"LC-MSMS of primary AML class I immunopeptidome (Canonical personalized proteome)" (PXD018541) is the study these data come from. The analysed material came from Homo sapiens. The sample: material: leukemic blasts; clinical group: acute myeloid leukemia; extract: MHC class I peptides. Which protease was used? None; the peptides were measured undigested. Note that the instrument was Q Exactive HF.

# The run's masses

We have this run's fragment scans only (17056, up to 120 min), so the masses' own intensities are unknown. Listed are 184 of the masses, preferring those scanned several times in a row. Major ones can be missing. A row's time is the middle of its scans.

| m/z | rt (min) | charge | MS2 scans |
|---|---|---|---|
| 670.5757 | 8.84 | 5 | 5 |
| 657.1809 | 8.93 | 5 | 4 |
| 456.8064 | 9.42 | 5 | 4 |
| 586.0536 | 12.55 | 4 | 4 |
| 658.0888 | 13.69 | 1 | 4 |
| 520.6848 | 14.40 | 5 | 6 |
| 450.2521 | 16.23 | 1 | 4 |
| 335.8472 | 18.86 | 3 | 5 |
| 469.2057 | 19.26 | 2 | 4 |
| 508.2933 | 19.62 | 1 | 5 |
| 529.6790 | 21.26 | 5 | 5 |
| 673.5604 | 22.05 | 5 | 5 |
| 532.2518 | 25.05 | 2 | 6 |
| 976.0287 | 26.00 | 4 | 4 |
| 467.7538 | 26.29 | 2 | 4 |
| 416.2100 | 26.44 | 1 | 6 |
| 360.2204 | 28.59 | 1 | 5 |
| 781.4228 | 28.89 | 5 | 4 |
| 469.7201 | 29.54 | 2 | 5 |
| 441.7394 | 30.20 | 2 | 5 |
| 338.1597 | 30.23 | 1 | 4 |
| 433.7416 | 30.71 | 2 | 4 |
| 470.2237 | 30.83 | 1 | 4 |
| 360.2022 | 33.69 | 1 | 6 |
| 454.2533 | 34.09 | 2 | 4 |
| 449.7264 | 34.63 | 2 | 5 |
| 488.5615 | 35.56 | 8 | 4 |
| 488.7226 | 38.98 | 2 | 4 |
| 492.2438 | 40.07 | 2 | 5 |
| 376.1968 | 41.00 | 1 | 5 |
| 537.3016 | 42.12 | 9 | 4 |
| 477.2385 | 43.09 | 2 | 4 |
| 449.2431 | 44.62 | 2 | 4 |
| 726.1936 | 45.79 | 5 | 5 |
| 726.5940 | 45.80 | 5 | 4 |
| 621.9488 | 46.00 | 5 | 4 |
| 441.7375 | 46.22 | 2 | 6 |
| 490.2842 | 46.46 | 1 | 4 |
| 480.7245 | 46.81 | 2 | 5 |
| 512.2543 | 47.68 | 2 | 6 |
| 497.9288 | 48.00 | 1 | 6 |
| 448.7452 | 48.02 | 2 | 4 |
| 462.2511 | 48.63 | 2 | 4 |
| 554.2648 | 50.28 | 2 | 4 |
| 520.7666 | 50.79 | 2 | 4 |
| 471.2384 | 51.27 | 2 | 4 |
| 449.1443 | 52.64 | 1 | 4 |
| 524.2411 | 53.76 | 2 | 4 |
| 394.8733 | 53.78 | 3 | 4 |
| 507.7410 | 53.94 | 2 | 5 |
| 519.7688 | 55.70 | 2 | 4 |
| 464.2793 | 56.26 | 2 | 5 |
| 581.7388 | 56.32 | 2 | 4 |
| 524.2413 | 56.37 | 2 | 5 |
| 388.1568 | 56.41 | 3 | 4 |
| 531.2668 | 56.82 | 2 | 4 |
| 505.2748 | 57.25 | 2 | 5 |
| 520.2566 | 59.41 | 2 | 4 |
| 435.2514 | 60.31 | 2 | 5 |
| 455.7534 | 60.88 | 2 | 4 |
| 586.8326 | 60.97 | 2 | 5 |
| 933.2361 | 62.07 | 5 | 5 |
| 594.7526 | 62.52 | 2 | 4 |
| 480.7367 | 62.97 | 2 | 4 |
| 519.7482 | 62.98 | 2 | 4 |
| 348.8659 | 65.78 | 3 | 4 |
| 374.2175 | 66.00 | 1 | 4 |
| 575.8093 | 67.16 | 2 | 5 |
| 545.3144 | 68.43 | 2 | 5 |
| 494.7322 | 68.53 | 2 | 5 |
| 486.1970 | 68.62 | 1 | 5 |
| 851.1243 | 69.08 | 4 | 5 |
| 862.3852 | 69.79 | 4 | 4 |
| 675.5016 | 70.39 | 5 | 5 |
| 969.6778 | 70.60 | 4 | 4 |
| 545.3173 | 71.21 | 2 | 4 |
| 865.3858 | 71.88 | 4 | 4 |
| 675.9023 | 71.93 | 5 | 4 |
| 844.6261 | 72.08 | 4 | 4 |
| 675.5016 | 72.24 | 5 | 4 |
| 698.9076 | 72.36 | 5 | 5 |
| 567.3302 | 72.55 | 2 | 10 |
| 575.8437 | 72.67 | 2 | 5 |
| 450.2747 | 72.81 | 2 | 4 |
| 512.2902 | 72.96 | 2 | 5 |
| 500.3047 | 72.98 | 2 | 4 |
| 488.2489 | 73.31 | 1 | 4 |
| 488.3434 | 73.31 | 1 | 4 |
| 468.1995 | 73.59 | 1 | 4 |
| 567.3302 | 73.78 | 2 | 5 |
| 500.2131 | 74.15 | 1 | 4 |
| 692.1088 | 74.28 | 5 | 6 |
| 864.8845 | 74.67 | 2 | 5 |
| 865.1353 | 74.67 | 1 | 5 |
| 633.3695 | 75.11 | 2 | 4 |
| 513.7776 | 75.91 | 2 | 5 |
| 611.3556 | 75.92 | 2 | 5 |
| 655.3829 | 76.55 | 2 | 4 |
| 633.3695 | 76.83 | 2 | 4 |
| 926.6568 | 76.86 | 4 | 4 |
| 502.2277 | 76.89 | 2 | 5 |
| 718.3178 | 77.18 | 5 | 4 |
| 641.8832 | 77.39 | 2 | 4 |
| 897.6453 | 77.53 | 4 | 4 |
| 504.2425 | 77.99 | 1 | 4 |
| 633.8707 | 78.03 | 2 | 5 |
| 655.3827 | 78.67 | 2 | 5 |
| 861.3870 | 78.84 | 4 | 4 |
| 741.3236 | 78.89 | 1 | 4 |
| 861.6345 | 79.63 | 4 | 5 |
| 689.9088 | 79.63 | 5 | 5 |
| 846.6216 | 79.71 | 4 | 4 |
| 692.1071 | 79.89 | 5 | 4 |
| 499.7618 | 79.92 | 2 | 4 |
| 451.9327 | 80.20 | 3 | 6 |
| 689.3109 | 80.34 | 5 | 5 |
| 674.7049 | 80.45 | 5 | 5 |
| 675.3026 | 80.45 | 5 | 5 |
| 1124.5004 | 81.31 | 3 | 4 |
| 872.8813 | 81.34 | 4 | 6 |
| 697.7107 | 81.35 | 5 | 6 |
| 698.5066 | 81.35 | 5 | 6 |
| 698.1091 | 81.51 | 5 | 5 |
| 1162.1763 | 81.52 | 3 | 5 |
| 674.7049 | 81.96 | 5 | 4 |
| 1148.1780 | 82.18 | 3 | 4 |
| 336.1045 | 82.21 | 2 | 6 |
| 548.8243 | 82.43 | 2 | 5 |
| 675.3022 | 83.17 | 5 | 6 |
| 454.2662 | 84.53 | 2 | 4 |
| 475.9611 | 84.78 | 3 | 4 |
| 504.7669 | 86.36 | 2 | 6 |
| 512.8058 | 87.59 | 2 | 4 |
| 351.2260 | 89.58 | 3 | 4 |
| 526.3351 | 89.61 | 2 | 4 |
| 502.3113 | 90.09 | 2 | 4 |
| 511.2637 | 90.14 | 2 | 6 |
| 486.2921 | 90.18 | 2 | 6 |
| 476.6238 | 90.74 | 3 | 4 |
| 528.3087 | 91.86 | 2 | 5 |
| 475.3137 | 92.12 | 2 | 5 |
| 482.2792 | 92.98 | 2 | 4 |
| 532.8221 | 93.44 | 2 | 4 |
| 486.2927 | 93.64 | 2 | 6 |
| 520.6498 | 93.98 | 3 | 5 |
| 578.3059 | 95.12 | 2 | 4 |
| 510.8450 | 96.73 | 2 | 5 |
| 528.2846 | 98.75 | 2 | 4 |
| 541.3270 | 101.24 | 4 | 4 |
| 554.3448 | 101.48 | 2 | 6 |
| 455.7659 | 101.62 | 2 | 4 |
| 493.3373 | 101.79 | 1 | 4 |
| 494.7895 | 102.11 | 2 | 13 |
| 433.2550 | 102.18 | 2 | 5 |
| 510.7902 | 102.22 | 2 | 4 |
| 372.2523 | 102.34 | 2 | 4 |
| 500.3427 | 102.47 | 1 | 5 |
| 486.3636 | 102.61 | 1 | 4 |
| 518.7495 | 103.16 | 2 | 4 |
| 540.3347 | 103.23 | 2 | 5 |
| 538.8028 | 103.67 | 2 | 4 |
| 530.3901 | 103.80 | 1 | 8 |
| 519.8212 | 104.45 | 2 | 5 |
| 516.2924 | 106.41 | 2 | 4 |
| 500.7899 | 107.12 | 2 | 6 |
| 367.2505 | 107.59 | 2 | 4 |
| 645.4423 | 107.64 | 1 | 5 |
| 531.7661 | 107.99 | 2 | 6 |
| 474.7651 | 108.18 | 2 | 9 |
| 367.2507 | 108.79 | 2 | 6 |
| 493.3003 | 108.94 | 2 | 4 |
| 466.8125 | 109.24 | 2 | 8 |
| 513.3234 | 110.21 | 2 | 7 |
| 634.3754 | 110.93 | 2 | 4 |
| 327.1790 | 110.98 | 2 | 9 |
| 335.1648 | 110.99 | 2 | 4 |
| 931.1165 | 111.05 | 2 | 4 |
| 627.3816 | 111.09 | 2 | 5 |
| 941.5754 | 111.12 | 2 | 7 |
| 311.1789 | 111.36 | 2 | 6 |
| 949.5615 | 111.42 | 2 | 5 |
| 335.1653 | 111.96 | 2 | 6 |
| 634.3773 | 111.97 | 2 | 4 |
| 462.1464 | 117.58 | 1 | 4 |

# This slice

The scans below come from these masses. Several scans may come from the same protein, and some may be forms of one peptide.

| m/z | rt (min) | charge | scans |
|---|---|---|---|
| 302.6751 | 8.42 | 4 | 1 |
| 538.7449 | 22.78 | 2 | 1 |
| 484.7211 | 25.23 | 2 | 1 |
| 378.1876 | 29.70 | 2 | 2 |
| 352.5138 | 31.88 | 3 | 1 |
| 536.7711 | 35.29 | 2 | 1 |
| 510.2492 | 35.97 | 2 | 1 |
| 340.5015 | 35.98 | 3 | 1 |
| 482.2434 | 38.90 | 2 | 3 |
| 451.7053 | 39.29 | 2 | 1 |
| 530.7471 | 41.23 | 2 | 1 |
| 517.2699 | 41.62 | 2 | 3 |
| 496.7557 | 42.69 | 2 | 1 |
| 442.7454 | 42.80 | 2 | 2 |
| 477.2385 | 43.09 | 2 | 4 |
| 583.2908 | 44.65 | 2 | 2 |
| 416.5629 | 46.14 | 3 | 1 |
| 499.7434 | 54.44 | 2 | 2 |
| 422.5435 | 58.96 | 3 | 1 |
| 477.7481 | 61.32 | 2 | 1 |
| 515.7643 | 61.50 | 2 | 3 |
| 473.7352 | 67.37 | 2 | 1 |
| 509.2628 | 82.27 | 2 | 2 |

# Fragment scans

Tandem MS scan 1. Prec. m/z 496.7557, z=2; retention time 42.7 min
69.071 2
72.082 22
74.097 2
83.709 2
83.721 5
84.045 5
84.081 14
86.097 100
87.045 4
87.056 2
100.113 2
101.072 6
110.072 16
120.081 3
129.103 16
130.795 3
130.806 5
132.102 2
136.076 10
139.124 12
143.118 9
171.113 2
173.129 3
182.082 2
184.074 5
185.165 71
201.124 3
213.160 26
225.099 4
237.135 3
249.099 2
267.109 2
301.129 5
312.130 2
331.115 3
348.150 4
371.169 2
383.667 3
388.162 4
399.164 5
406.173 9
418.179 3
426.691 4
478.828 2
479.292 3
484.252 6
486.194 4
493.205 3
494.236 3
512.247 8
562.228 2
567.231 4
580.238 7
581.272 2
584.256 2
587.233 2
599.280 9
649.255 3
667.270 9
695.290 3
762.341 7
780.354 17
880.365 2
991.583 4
Sequences that fit:
* IVLSSSHSY - secure, 99%
Protein: Proteasome assembly chaperone 2 (PSMG2, Q969U7)
Fragment matches:
182.082 y1
406.173 y3
493.205 y4
580.238 y5
667.270 y6
780.354 y7
213.160 b2
388.162 y3-H2O
562.228 y5-H2O
649.255 y6-H2O
762.341 y7-H2O
185.165 a2
173.129 internal LS-CO
201.124 internal LS
225.099 internal SH
312.130 internal SSH
399.164 internal SSSH
72.082 imm(V)
86.097 imm(L/I)
110.072 imm(H)
136.076 imm(Y)

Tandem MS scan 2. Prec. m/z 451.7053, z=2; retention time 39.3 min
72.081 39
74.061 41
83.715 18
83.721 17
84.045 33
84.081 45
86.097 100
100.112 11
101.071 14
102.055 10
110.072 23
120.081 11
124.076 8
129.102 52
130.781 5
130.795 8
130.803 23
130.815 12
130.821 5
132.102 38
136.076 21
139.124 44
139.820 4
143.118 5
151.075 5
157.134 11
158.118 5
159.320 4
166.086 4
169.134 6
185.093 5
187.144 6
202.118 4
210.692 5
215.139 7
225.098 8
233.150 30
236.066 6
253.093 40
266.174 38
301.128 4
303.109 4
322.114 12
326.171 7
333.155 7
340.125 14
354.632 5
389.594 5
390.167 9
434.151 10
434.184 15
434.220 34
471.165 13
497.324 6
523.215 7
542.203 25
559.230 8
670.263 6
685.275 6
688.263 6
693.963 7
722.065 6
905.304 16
Sequences that fit:
* DHSMAQTL - secure, 99%
Protein: Meiosis inhibitor protein 1 (MEI1, Q5TIA1)
Fragment matches:
132.102 y1
233.150 y2
253.093 b2
340.125 b3
471.165 b4
542.203 b5
670.263 b6
215.139 y2-H2O
322.114 b3-H2O
225.098 a2
74.061 imm(T)
84.045 imm(Q-NH3)
86.097 imm(L/I)
101.071 imm(Q)
110.072 imm(H)

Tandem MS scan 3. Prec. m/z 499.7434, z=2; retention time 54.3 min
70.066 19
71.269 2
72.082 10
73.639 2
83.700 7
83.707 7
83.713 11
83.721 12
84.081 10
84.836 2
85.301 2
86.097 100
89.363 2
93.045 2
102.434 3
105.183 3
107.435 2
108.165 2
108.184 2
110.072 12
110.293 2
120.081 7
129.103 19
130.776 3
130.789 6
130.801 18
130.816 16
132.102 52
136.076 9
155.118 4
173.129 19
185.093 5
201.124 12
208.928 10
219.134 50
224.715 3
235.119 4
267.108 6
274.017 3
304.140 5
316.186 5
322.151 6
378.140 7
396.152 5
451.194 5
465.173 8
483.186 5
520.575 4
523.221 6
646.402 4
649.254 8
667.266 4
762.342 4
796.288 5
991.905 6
Sequences that fit:
* SPHEESISL - probable, 95%
Protein: Histone-lysine N-methyltransferase 2C (KMT2C, Q8NEZ4)
Fragment matches:
132.102 y1
219.134 y2
185.093 b2
322.151 b3
451.194 b4
667.266 b6
201.124 y2-H2O
304.140 b3-H2O
649.254 b6-H2O
762.342 b7-H2O
235.119 internal PH
267.108 internal HE
378.140 internal HEE-H2O
396.152 internal HEE
483.186 internal HEES
70.066 imm(P)
86.097 imm(L/I)
110.072 imm(H)

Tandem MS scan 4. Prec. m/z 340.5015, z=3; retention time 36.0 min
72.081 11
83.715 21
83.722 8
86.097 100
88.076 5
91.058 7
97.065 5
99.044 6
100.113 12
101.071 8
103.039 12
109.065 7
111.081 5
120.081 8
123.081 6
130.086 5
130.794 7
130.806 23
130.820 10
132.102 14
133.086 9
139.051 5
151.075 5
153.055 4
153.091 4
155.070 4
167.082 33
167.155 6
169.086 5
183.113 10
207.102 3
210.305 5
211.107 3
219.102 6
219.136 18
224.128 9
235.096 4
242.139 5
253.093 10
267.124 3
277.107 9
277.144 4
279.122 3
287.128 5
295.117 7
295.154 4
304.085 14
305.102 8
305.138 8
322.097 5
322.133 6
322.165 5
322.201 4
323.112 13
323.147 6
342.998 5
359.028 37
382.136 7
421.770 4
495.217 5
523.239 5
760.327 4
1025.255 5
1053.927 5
Sequences that fit:
* DHELHGAQL - probable, 95%
Protein: Protein mono-ADP-ribosyltransferase PARP10 (PARP10, Q53GL7)
Fragment matches:
132.102 y1
253.093 b2
382.136 b3
495.217 b4
86.097 imm(L/I)
101.071 imm(Q)

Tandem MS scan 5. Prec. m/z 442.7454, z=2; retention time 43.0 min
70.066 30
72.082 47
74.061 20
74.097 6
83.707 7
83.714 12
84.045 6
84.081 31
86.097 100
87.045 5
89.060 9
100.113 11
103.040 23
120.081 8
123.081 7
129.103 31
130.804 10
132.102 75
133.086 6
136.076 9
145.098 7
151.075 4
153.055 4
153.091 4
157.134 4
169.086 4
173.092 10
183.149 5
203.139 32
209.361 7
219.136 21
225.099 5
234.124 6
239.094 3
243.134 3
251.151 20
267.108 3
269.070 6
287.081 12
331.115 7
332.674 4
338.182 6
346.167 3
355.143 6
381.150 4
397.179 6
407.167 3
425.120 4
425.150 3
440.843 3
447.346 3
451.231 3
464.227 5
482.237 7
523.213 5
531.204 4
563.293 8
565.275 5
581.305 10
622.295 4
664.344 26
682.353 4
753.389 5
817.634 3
Sequences that fit:
* IHSGSVTAL - secure, 99%
Protein: Telomerase protein component 1 (TEP1, Q99973)
Fragment matches:
132.102 y1
203.139 y2
251.151 b2
338.182 b3
482.237 b5
581.305 b6
682.353 b7
753.389 b8
464.227 b5-H2O
563.293 b6-H2O
664.344 b7-H2O
332.674 b7-H2O(2+)
145.098 internal TA-CO
173.092 internal TA
225.099 internal HS
72.082 imm(V)
74.061 imm(T)
86.097 imm(L/I)

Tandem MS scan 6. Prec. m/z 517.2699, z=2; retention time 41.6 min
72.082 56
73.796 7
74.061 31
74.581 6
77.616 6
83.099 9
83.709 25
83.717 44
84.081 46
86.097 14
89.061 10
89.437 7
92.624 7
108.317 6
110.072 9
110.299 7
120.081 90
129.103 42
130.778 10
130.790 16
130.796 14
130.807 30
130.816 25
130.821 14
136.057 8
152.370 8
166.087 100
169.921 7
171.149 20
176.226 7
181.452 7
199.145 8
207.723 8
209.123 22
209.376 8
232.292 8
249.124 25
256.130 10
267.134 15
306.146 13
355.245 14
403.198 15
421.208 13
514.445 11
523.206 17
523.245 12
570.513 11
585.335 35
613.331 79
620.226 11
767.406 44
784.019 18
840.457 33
Sequences that fit:
* VVREEPGTF - probable, 90%
* LKDQQPGTF - outside chance, 5%
Another sequence also explains some of the peaks.
Protein: Pleckstrin homology domain-containing family J member 1 (PLEKHJ1, Q9NW61)
Fragment matches, assuming the first:
166.087 y1
267.134 y2
421.208 y4
199.145 b2
355.245 b3
613.331 b5
767.406 b7
249.124 y2-H2O
306.146 y3-H2O
403.198 y4-H2O
171.149 a2
585.335 a5
256.130 internal PGT
72.082 imm(V)
74.061 imm(T)
120.081 imm(F)

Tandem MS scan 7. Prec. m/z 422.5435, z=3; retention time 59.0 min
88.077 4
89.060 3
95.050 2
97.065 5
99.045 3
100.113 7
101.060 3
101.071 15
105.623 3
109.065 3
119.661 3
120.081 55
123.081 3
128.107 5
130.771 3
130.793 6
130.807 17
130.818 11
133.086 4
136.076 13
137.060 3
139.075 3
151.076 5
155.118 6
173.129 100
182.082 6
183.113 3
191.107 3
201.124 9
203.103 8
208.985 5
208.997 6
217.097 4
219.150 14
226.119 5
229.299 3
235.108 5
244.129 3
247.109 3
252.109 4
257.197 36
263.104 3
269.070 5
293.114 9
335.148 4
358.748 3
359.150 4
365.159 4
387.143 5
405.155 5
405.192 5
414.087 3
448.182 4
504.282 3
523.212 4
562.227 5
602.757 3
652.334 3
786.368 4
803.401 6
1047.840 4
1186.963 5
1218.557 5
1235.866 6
Sequences that fit:
* TVFDKLNHEY - secure, 99%
Protein: Regulator of MON1-CCZ1 complex (RMC1, Q96DM3)
Fragment matches:
182.082 y1
448.182 y3
562.227 y4
803.401 y6
201.124 b2
293.114 y2-H2O
183.113 b2-H2O
173.129 a2
235.108 internal FD-CO
244.129 internal DK
252.109 internal NH
263.104 internal FD
504.282 internal FDKL
120.081 imm(F)
136.076 imm(Y)

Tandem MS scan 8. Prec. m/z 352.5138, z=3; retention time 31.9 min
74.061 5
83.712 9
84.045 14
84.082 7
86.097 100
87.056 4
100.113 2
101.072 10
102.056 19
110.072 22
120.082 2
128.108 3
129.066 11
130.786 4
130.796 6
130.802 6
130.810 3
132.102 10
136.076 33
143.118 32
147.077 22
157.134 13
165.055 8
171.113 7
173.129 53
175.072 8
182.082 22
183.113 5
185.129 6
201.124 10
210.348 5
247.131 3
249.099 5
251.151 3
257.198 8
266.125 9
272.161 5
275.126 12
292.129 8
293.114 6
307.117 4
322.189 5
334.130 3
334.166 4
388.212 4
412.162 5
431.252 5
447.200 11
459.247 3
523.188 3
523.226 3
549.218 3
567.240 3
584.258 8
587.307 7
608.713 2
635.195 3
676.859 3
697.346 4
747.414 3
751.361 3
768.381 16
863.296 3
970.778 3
Sequences that fit:
* SSIALHHQY - secure, 99%
Protein: GON-4-like protein (GON4L, Q3T8J9) (or a close relative)
Fragment matches:
182.082 y1
447.200 y3
584.258 y4
697.346 y5
768.381 y6
175.072 b2
292.129 y2-H2O
293.114 y2-NH3
751.361 y6-NH3
147.077 a2
157.134 internal IA-CO
173.129 internal SI-CO
183.113 internal SI-H2O
185.129 internal IA
201.124 internal SI
247.131 internal HH-CO
251.151 internal LH
266.125 internal HQ
272.161 internal SIA
275.126 internal HH
322.189 internal ALH
388.212 internal LHH
459.247 internal ALHH
84.045 imm(Q-NH3)
86.097 imm(L/I)
101.072 imm(Q)
110.072 imm(H)
136.076 imm(Y)

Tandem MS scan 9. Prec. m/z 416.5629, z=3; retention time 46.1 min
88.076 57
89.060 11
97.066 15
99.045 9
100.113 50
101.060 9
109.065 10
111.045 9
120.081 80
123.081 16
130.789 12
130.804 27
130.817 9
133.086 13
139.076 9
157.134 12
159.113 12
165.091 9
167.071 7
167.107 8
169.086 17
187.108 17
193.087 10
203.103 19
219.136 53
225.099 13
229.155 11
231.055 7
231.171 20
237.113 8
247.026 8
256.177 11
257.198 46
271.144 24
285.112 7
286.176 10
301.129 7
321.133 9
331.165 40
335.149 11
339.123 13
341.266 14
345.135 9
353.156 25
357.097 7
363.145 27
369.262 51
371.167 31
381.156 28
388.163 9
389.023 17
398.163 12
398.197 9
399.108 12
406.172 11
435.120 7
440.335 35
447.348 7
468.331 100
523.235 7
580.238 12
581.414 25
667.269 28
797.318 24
Against scan 1, the neutral mass is about 255.17 Da heavier. The peaks in common include scan 1's y3, y5 and y6. Moved by the same mass: scan 1's b2 to 468.331 (b4 here).
Sequences that fit:
* RVIVLSSSHSY - secure, 99%
Protein: Proteasome assembly chaperone 2 (PSMG2, Q969U7)
Fragment matches:
406.172 y3
580.238 y5
667.269 y6
256.177 b2
369.262 b3
468.331 b4
581.414 b5
388.163 y3-H2O
341.266 a3
440.335 a4

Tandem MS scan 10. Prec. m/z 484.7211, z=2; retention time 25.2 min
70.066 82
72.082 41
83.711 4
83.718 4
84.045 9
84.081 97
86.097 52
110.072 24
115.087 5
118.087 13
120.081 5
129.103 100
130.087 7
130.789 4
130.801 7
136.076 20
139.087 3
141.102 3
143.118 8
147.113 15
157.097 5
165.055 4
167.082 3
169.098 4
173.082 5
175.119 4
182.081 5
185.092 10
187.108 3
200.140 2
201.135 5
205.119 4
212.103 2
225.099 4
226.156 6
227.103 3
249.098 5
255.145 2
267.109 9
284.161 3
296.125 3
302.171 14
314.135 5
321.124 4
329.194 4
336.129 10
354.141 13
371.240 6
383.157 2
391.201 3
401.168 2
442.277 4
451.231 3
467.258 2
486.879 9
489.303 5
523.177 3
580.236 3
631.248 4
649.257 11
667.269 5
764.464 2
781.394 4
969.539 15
Sequences that fit:
* EHSPESPSV - secure, 99%
Protein: Protein MTSS 1 (MTSS1, O43312)
Fragment matches:
118.087 y1
205.119 y2
302.171 y3
267.109 b2
354.141 b3
580.236 b5
667.269 b6
187.108 y2-H2O
284.161 y3-H2O
249.098 b2-H2O
336.129 b3-H2O
649.257 b6-H2O
296.125 internal SPE-H2O
314.135 internal SPE
401.168 internal SPES
70.066 imm(P)
72.082 imm(V)
84.045 imm(E-H2O)
110.072 imm(H)

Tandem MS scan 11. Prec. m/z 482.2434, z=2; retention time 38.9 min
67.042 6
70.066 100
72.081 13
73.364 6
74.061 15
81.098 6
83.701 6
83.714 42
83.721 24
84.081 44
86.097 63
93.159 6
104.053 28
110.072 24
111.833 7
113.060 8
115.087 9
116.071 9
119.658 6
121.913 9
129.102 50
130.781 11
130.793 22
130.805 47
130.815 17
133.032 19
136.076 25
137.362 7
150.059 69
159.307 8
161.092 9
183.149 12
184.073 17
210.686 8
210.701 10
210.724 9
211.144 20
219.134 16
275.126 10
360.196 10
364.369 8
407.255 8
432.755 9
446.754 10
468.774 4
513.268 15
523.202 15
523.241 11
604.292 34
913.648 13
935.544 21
Sequences that fit: unassigned

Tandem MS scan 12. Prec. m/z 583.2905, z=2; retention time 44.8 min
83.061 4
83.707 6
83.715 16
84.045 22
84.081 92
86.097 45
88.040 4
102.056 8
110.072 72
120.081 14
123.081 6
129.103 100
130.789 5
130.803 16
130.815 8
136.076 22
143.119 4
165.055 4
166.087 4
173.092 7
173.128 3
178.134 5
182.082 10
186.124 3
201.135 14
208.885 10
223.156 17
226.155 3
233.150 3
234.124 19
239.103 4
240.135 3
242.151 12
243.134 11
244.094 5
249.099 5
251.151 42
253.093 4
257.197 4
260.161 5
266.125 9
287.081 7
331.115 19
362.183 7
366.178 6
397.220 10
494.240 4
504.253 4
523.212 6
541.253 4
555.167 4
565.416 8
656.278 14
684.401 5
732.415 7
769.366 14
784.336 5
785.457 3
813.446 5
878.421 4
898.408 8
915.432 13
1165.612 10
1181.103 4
Sequences that fit:
* LHDQFQHQL - secure, 99%
Protein: Vacuolar protein sorting-associated protein 11 homolog (VPS11, Q9H270)
Fragment matches:
260.161 y2
397.220 y3
915.432 y7
251.151 b2
366.178 b3
494.240 b4
769.366 b6
242.151 y2-H2O
243.134 y2-NH3
898.408 y7-NH3
223.156 a2
541.253 internal QFQH
84.045 imm(Q-NH3)
86.097 imm(L/I)
88.040 imm(D)
110.072 imm(H)
120.081 imm(F)

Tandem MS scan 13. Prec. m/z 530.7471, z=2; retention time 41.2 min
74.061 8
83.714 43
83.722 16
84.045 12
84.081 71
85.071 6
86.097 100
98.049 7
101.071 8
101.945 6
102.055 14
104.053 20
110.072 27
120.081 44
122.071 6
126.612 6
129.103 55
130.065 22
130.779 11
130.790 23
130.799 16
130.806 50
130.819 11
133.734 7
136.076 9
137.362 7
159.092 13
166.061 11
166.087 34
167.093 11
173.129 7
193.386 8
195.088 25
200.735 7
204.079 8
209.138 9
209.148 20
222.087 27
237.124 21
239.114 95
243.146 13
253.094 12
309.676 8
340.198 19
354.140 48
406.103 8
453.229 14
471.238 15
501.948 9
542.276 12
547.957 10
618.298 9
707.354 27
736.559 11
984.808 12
Sequences that fit:
* THDPNKMAF - secure, 99%
Protein: Zinc finger protein PLAGL1 (PLAGL1, Q9UM63)
Fragment matches:
166.087 y1
237.124 y2
707.354 y6
239.114 b2
354.140 b3
74.061 a1
340.198 internal PNK
471.238 internal PNKM
542.276 internal PNKMA
84.081 imm(K-NH3)
104.053 imm(M)
110.072 imm(H)
120.081 imm(F)

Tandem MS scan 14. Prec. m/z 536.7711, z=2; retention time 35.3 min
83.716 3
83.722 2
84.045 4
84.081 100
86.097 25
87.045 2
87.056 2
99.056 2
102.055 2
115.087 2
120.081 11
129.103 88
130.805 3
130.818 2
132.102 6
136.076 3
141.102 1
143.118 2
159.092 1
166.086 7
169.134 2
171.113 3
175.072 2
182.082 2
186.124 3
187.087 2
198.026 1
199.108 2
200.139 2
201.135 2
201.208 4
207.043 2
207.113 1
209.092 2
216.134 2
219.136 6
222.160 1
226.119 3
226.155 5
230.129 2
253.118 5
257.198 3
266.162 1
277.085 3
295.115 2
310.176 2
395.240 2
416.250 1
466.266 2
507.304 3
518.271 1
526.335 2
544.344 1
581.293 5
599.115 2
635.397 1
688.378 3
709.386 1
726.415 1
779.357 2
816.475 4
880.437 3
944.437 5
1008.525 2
Sequences that fit:
* KSSKIM[Oxidation]ESF - secure, 99%
Protein: Sodium/potassium-transporting ATPase subunit alpha-1 (ATP1A1, P05023) (or a close relative)
Fragment matches:
166.086 y1
253.118 y2
944.437 y8
216.134 b2
544.344 b5
880.437 y8-CH4SO
199.108 b2-NH3
526.335 b5-H2O
84.045 imm(E-H2O)
84.081 imm(K-NH3)
86.097 imm(L/I)
102.055 imm(E)
120.081 imm(F)

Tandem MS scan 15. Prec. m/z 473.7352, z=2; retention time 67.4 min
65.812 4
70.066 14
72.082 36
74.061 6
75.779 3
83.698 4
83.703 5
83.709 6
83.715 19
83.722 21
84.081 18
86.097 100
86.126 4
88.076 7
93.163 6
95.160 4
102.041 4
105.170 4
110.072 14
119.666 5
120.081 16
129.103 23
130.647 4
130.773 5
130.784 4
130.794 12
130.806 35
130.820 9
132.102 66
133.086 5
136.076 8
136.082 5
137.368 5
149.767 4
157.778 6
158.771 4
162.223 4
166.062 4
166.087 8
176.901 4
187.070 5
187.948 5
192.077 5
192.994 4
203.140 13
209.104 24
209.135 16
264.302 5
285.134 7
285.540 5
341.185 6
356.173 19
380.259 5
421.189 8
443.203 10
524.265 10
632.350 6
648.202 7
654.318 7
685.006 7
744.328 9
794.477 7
Sequences that fit:
* AHFSVSDAL - secure, 99%
Protein: Death-inducer obliterator 1 (DIDO1, Q9BTC0)
Fragment matches:
132.102 y1
203.140 y2
209.104 b2
356.173 b3
443.203 b4
744.328 b7
524.265 b5-H2O
187.070 internal DA
285.134 internal HF
72.082 imm(V)
86.097 imm(L/I)
110.072 imm(H)
120.081 imm(F)

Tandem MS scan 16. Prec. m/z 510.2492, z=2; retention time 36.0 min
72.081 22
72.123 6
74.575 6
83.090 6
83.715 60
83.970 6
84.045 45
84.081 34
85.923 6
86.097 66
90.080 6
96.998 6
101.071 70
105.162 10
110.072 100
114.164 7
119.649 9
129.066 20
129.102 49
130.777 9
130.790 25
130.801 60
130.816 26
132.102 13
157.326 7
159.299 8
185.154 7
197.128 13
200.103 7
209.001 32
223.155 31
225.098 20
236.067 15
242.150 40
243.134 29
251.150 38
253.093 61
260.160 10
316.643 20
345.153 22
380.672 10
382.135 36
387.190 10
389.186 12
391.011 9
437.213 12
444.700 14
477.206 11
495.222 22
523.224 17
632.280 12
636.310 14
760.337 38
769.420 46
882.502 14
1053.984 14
Same neutral mass as scan 4, in a different charge state and at about the same time. The peaks in common include scan 4's b2, b3, b4 and y1.
Sequences that fit:
* DHELHGAQL - secure, 99%
Protein: Protein mono-ADP-ribosyltransferase PARP10 (PARP10, Q53GL7)
Fragment matches:
132.102 y1
260.160 y2
253.093 b2
382.135 b3
495.222 b4
632.280 b5
316.643 b5(2+)
345.153 b6(2+)
760.337 b7
380.672 b7(2+)
444.700 b8(2+)
242.150 y2-H2O
243.134 y2-NH3
477.206 b4-H2O
225.098 a2
437.213 internal ELHG
84.045 imm(E-H2O)
86.097 imm(L/I)
101.071 imm(Q)
110.072 imm(H)

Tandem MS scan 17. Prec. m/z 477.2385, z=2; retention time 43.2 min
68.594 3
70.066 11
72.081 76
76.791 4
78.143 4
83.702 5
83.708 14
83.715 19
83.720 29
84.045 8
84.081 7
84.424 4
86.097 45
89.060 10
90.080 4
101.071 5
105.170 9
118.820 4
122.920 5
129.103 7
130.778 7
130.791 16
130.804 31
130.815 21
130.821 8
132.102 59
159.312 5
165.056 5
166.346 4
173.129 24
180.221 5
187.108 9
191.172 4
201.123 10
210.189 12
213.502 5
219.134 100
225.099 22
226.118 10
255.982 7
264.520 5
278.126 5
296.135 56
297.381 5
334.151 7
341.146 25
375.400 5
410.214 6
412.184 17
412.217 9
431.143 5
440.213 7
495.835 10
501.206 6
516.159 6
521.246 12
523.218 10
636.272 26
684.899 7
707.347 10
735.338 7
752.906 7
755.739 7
Sequences that fit:
* SHAPQDVSL - secure, 99%
Protein: RNA-binding protein 7 (RBM7, Q9Y580)
Fragment matches:
132.102 y1
219.134 y2
225.099 b2
296.135 b3
521.246 b5
636.272 b6
735.338 b7
201.123 y2-H2O
278.126 b3-H2O
707.347 a7
187.108 internal VS
226.118 internal PQ
341.146 internal PQD
412.184 internal APQD
440.213 internal PQDV
70.066 imm(P)
72.081 imm(V)
84.045 imm(Q-NH3)
86.097 imm(L/I)
101.071 imm(Q)

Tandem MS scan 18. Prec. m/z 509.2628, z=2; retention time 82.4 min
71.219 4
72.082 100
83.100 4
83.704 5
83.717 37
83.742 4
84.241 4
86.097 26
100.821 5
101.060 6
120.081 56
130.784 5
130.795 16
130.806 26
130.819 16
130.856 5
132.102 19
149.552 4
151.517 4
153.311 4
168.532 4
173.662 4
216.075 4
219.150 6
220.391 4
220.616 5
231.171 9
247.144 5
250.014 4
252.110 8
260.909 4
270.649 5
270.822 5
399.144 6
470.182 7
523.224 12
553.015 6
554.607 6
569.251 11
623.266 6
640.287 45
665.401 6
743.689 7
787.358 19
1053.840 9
Sequences that fit:
* NHM[Oxidation]AVAFVL - secure, 99%
Protein: Cytochrome c oxidase subunit 6C (COX6C, P09669)
Fragment matches:
132.102 y1
231.171 y2
252.110 b2
399.144 b3
470.182 b4
569.251 b5
640.287 b6
787.358 b7
623.266 b6-NH3
219.150 internal FV-CO
247.144 internal FV
72.082 imm(V)
86.097 imm(L/I)
120.081 imm(F)

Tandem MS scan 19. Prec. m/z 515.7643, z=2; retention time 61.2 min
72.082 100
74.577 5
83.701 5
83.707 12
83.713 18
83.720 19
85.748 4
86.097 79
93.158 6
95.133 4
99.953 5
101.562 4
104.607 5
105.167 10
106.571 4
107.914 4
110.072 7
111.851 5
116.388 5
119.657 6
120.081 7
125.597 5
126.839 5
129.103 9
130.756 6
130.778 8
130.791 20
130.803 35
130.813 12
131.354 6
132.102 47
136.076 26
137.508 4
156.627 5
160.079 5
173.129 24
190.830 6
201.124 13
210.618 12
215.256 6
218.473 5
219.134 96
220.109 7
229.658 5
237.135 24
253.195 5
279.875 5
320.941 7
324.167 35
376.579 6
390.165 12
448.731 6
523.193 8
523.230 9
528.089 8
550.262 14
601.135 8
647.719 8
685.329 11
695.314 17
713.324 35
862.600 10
Sequences that fit:
* VHSPEYVSL - secure, 99%
Protein: Polyamine deacetylase HDAC10 (HDAC10, Q969S8)
Fragment matches:
132.102 y1
219.134 y2
237.135 b2
324.167 b3
550.262 b5
713.324 b6
201.124 y2-H2O
695.314 b6-H2O
685.329 a6
390.165 internal PEY
72.082 imm(V)
86.097 imm(L/I)
110.072 imm(H)
136.076 imm(Y)

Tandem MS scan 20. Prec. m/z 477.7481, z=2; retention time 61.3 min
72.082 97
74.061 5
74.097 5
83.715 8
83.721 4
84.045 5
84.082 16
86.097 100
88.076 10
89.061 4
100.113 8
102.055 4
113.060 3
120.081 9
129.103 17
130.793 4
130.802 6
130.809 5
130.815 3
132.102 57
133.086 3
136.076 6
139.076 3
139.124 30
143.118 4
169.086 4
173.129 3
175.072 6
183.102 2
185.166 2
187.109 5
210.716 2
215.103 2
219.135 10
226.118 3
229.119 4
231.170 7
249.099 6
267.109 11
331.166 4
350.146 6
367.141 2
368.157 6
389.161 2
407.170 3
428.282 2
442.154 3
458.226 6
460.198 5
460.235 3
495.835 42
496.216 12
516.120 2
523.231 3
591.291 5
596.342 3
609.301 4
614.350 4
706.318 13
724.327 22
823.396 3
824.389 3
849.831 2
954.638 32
Sequences that fit:
* EHTGAIDVL - secure, 99%
Protein: Protein TMED8 (TMED8, Q6PL24)
Fragment matches:
132.102 y1
231.170 y2
267.109 b2
368.157 b3
496.216 b5
609.301 b6
724.327 b7
823.396 b8
249.099 b2-H2O
350.146 b3-H2O
407.170 b4-H2O
591.291 b6-H2O
706.318 b7-H2O
102.055 a1
187.109 internal DV-CO
215.103 internal DV
229.119 internal ID
72.082 imm(V)
74.061 imm(T)
84.045 imm(E-H2O)
86.097 imm(L/I)

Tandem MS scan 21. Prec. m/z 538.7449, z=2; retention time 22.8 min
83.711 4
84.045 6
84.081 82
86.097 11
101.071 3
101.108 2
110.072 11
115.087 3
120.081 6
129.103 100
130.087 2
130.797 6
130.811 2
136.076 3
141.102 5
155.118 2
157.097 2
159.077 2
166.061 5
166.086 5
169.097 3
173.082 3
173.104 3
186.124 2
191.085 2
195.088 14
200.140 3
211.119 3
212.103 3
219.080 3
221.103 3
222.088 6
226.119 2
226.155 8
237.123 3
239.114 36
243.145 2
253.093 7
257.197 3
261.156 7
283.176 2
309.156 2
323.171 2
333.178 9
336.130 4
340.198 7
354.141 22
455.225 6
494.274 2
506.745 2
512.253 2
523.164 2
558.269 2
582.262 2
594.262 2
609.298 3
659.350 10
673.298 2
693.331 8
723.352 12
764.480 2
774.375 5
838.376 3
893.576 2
Relative to scan 13, the neutral mass is about 16.00 Da heavier. The peaks in common include that scan's b2, b3, y1 and y2. Shifted by that mass: scan 13's y6 to 723.352.
Sequences that fit:
* THDPNKM[Oxidation]AF - secure, 99%
Protein: Zinc finger protein PLAGL1 (PLAGL1, Q9UM63)
Fragment matches:
166.086 y1
237.123 y2
512.253 y4
723.352 y6
838.376 y7
239.114 b2
354.141 b3
693.331 b6
659.350 y6-CH4SO
774.375 y7-CH4SO
221.103 b2-H2O
336.130 b3-H2O
211.119 a2
506.745 p-CH4SO(2+)
340.198 internal PNK
455.225 internal DPNK
558.269 internal PNKM[Oxidation]A
84.081 imm(K-NH3)
101.108 imm(K)
110.072 imm(H)
120.081 imm(F)

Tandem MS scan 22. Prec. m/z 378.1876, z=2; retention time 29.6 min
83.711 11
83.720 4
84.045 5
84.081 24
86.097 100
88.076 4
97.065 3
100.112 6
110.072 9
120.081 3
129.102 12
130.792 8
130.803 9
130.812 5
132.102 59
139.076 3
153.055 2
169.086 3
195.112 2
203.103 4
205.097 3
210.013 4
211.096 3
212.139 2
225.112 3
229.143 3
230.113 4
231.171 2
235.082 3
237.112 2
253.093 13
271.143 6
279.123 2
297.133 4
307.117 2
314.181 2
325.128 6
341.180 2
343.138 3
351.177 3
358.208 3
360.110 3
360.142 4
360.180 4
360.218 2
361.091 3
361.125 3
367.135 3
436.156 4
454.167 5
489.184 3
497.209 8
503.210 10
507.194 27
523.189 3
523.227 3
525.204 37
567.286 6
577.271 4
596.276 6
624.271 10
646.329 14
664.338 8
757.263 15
Sequences that fit:
* DHGGSAVL - secure, 99%
Protein: Ubiquitin-conjugating enzyme E2 J1 (UBE2J1, Q9Y385)
Fragment matches:
132.102 y1
231.171 y2
253.093 b2
367.135 b4
454.167 b5
525.204 b6
624.271 b7
235.082 b2-H2O
436.156 b5-H2O
507.194 b6-H2O
497.209 a6
596.276 a7
86.097 imm(L/I)
110.072 imm(H)

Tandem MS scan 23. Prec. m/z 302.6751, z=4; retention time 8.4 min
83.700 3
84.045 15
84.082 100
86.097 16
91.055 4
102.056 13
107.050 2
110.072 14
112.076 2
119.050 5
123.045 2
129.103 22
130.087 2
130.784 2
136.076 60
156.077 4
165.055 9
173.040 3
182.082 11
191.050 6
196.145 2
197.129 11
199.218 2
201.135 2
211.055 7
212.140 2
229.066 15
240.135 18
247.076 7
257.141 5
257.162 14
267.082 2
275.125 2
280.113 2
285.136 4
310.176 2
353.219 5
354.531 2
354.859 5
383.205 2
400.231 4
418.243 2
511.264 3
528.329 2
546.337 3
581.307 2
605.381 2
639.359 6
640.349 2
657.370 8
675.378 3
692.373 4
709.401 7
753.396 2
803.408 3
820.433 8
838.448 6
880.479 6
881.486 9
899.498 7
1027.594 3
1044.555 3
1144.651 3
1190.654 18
Sequences that fit:
* KQIEKRDKY - secure, 99%
Protein: Pre-mRNA-splicing factor SYF2 (SYF2, O95926)
Fragment matches:
182.082 y1
310.176 y2
581.307 y4
709.401 y5
838.448 y6
257.162 b2
692.373 y5-NH3
820.433 y6-H2O
240.135 b2-NH3
353.219 b3-NH3
881.486 b7-NH3
400.231 internal KRD
528.329 internal KRDK
84.045 imm(E-H2O)
84.082 imm(K-NH3)
86.097 imm(L/I)
102.056 imm(E)
136.076 imm(Y)

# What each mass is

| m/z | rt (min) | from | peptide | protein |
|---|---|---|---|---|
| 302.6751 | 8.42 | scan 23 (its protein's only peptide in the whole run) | KQIEKRDKY | SYF2 (rests on one peptide) |
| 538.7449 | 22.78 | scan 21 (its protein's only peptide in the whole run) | THDPNKM[Oxidation]AF | PLAGL1 (rests on one peptide) |
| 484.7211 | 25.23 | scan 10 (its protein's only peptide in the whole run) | EHSPESPSV | MTSS1 (rests on one peptide) |
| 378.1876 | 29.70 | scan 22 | DHGGSAVL | UBE2J1 |
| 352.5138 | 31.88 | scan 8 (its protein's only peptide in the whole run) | SSIALHHQY | GON4L (or a close relative) (rests on one peptide) |
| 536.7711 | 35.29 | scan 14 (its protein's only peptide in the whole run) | KSSKIM[Oxidation]ESF | ATP1A1 (or a close relative) (rests on one peptide) |
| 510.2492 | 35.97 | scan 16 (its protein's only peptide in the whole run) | DHELHGAQL | PARP10 (rests on one peptide) |
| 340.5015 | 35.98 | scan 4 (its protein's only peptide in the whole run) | DHELHGAQL | PARP10 (rests on one peptide) |
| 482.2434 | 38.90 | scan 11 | unknown | - |
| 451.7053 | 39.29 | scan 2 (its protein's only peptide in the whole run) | DHSMAQTL | MEI1 (rests on one peptide) |
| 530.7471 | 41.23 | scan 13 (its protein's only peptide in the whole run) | THDPNKMAF | PLAGL1 (rests on one peptide) |
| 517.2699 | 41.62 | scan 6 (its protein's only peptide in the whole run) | VVREEPGTF | PLEKHJ1 (rests on one peptide) |
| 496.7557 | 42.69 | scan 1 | IVLSSSHSY | PSMG2 |
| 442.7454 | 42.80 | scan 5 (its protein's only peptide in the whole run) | IHSGSVTAL | TEP1 (rests on one peptide) |
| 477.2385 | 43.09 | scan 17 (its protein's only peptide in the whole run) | SHAPQDVSL | RBM7 (rests on one peptide) |
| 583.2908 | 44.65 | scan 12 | LHDQFQHQL | VPS11 |
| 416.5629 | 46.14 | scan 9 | RVIVLSSSHSY | PSMG2 |
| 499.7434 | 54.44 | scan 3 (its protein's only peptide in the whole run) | SPHEESISL | KMT2C (rests on one peptide) |
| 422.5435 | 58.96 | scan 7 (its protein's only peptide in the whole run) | TVFDKLNHEY | RMC1 (rests on one peptide) |
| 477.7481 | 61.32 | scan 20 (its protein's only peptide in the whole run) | EHTGAIDVL | TMED8 (rests on one peptide) |
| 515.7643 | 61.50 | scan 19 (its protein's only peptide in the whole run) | VHSPEYVSL | HDAC10 (rests on one peptide) |
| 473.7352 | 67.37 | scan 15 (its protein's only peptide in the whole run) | AHFSVSDAL | DIDO1 (rests on one peptide) |
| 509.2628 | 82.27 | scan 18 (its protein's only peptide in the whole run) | NHM[Oxidation]AVAFVL | COX6C (rests on one peptide) |

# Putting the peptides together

- Scans 1 and 9: 2 peptides of Proteasome assembly chaperone 2 (PSMG2, Q969U7). These scans cover residues 117-127 of its 264 residues.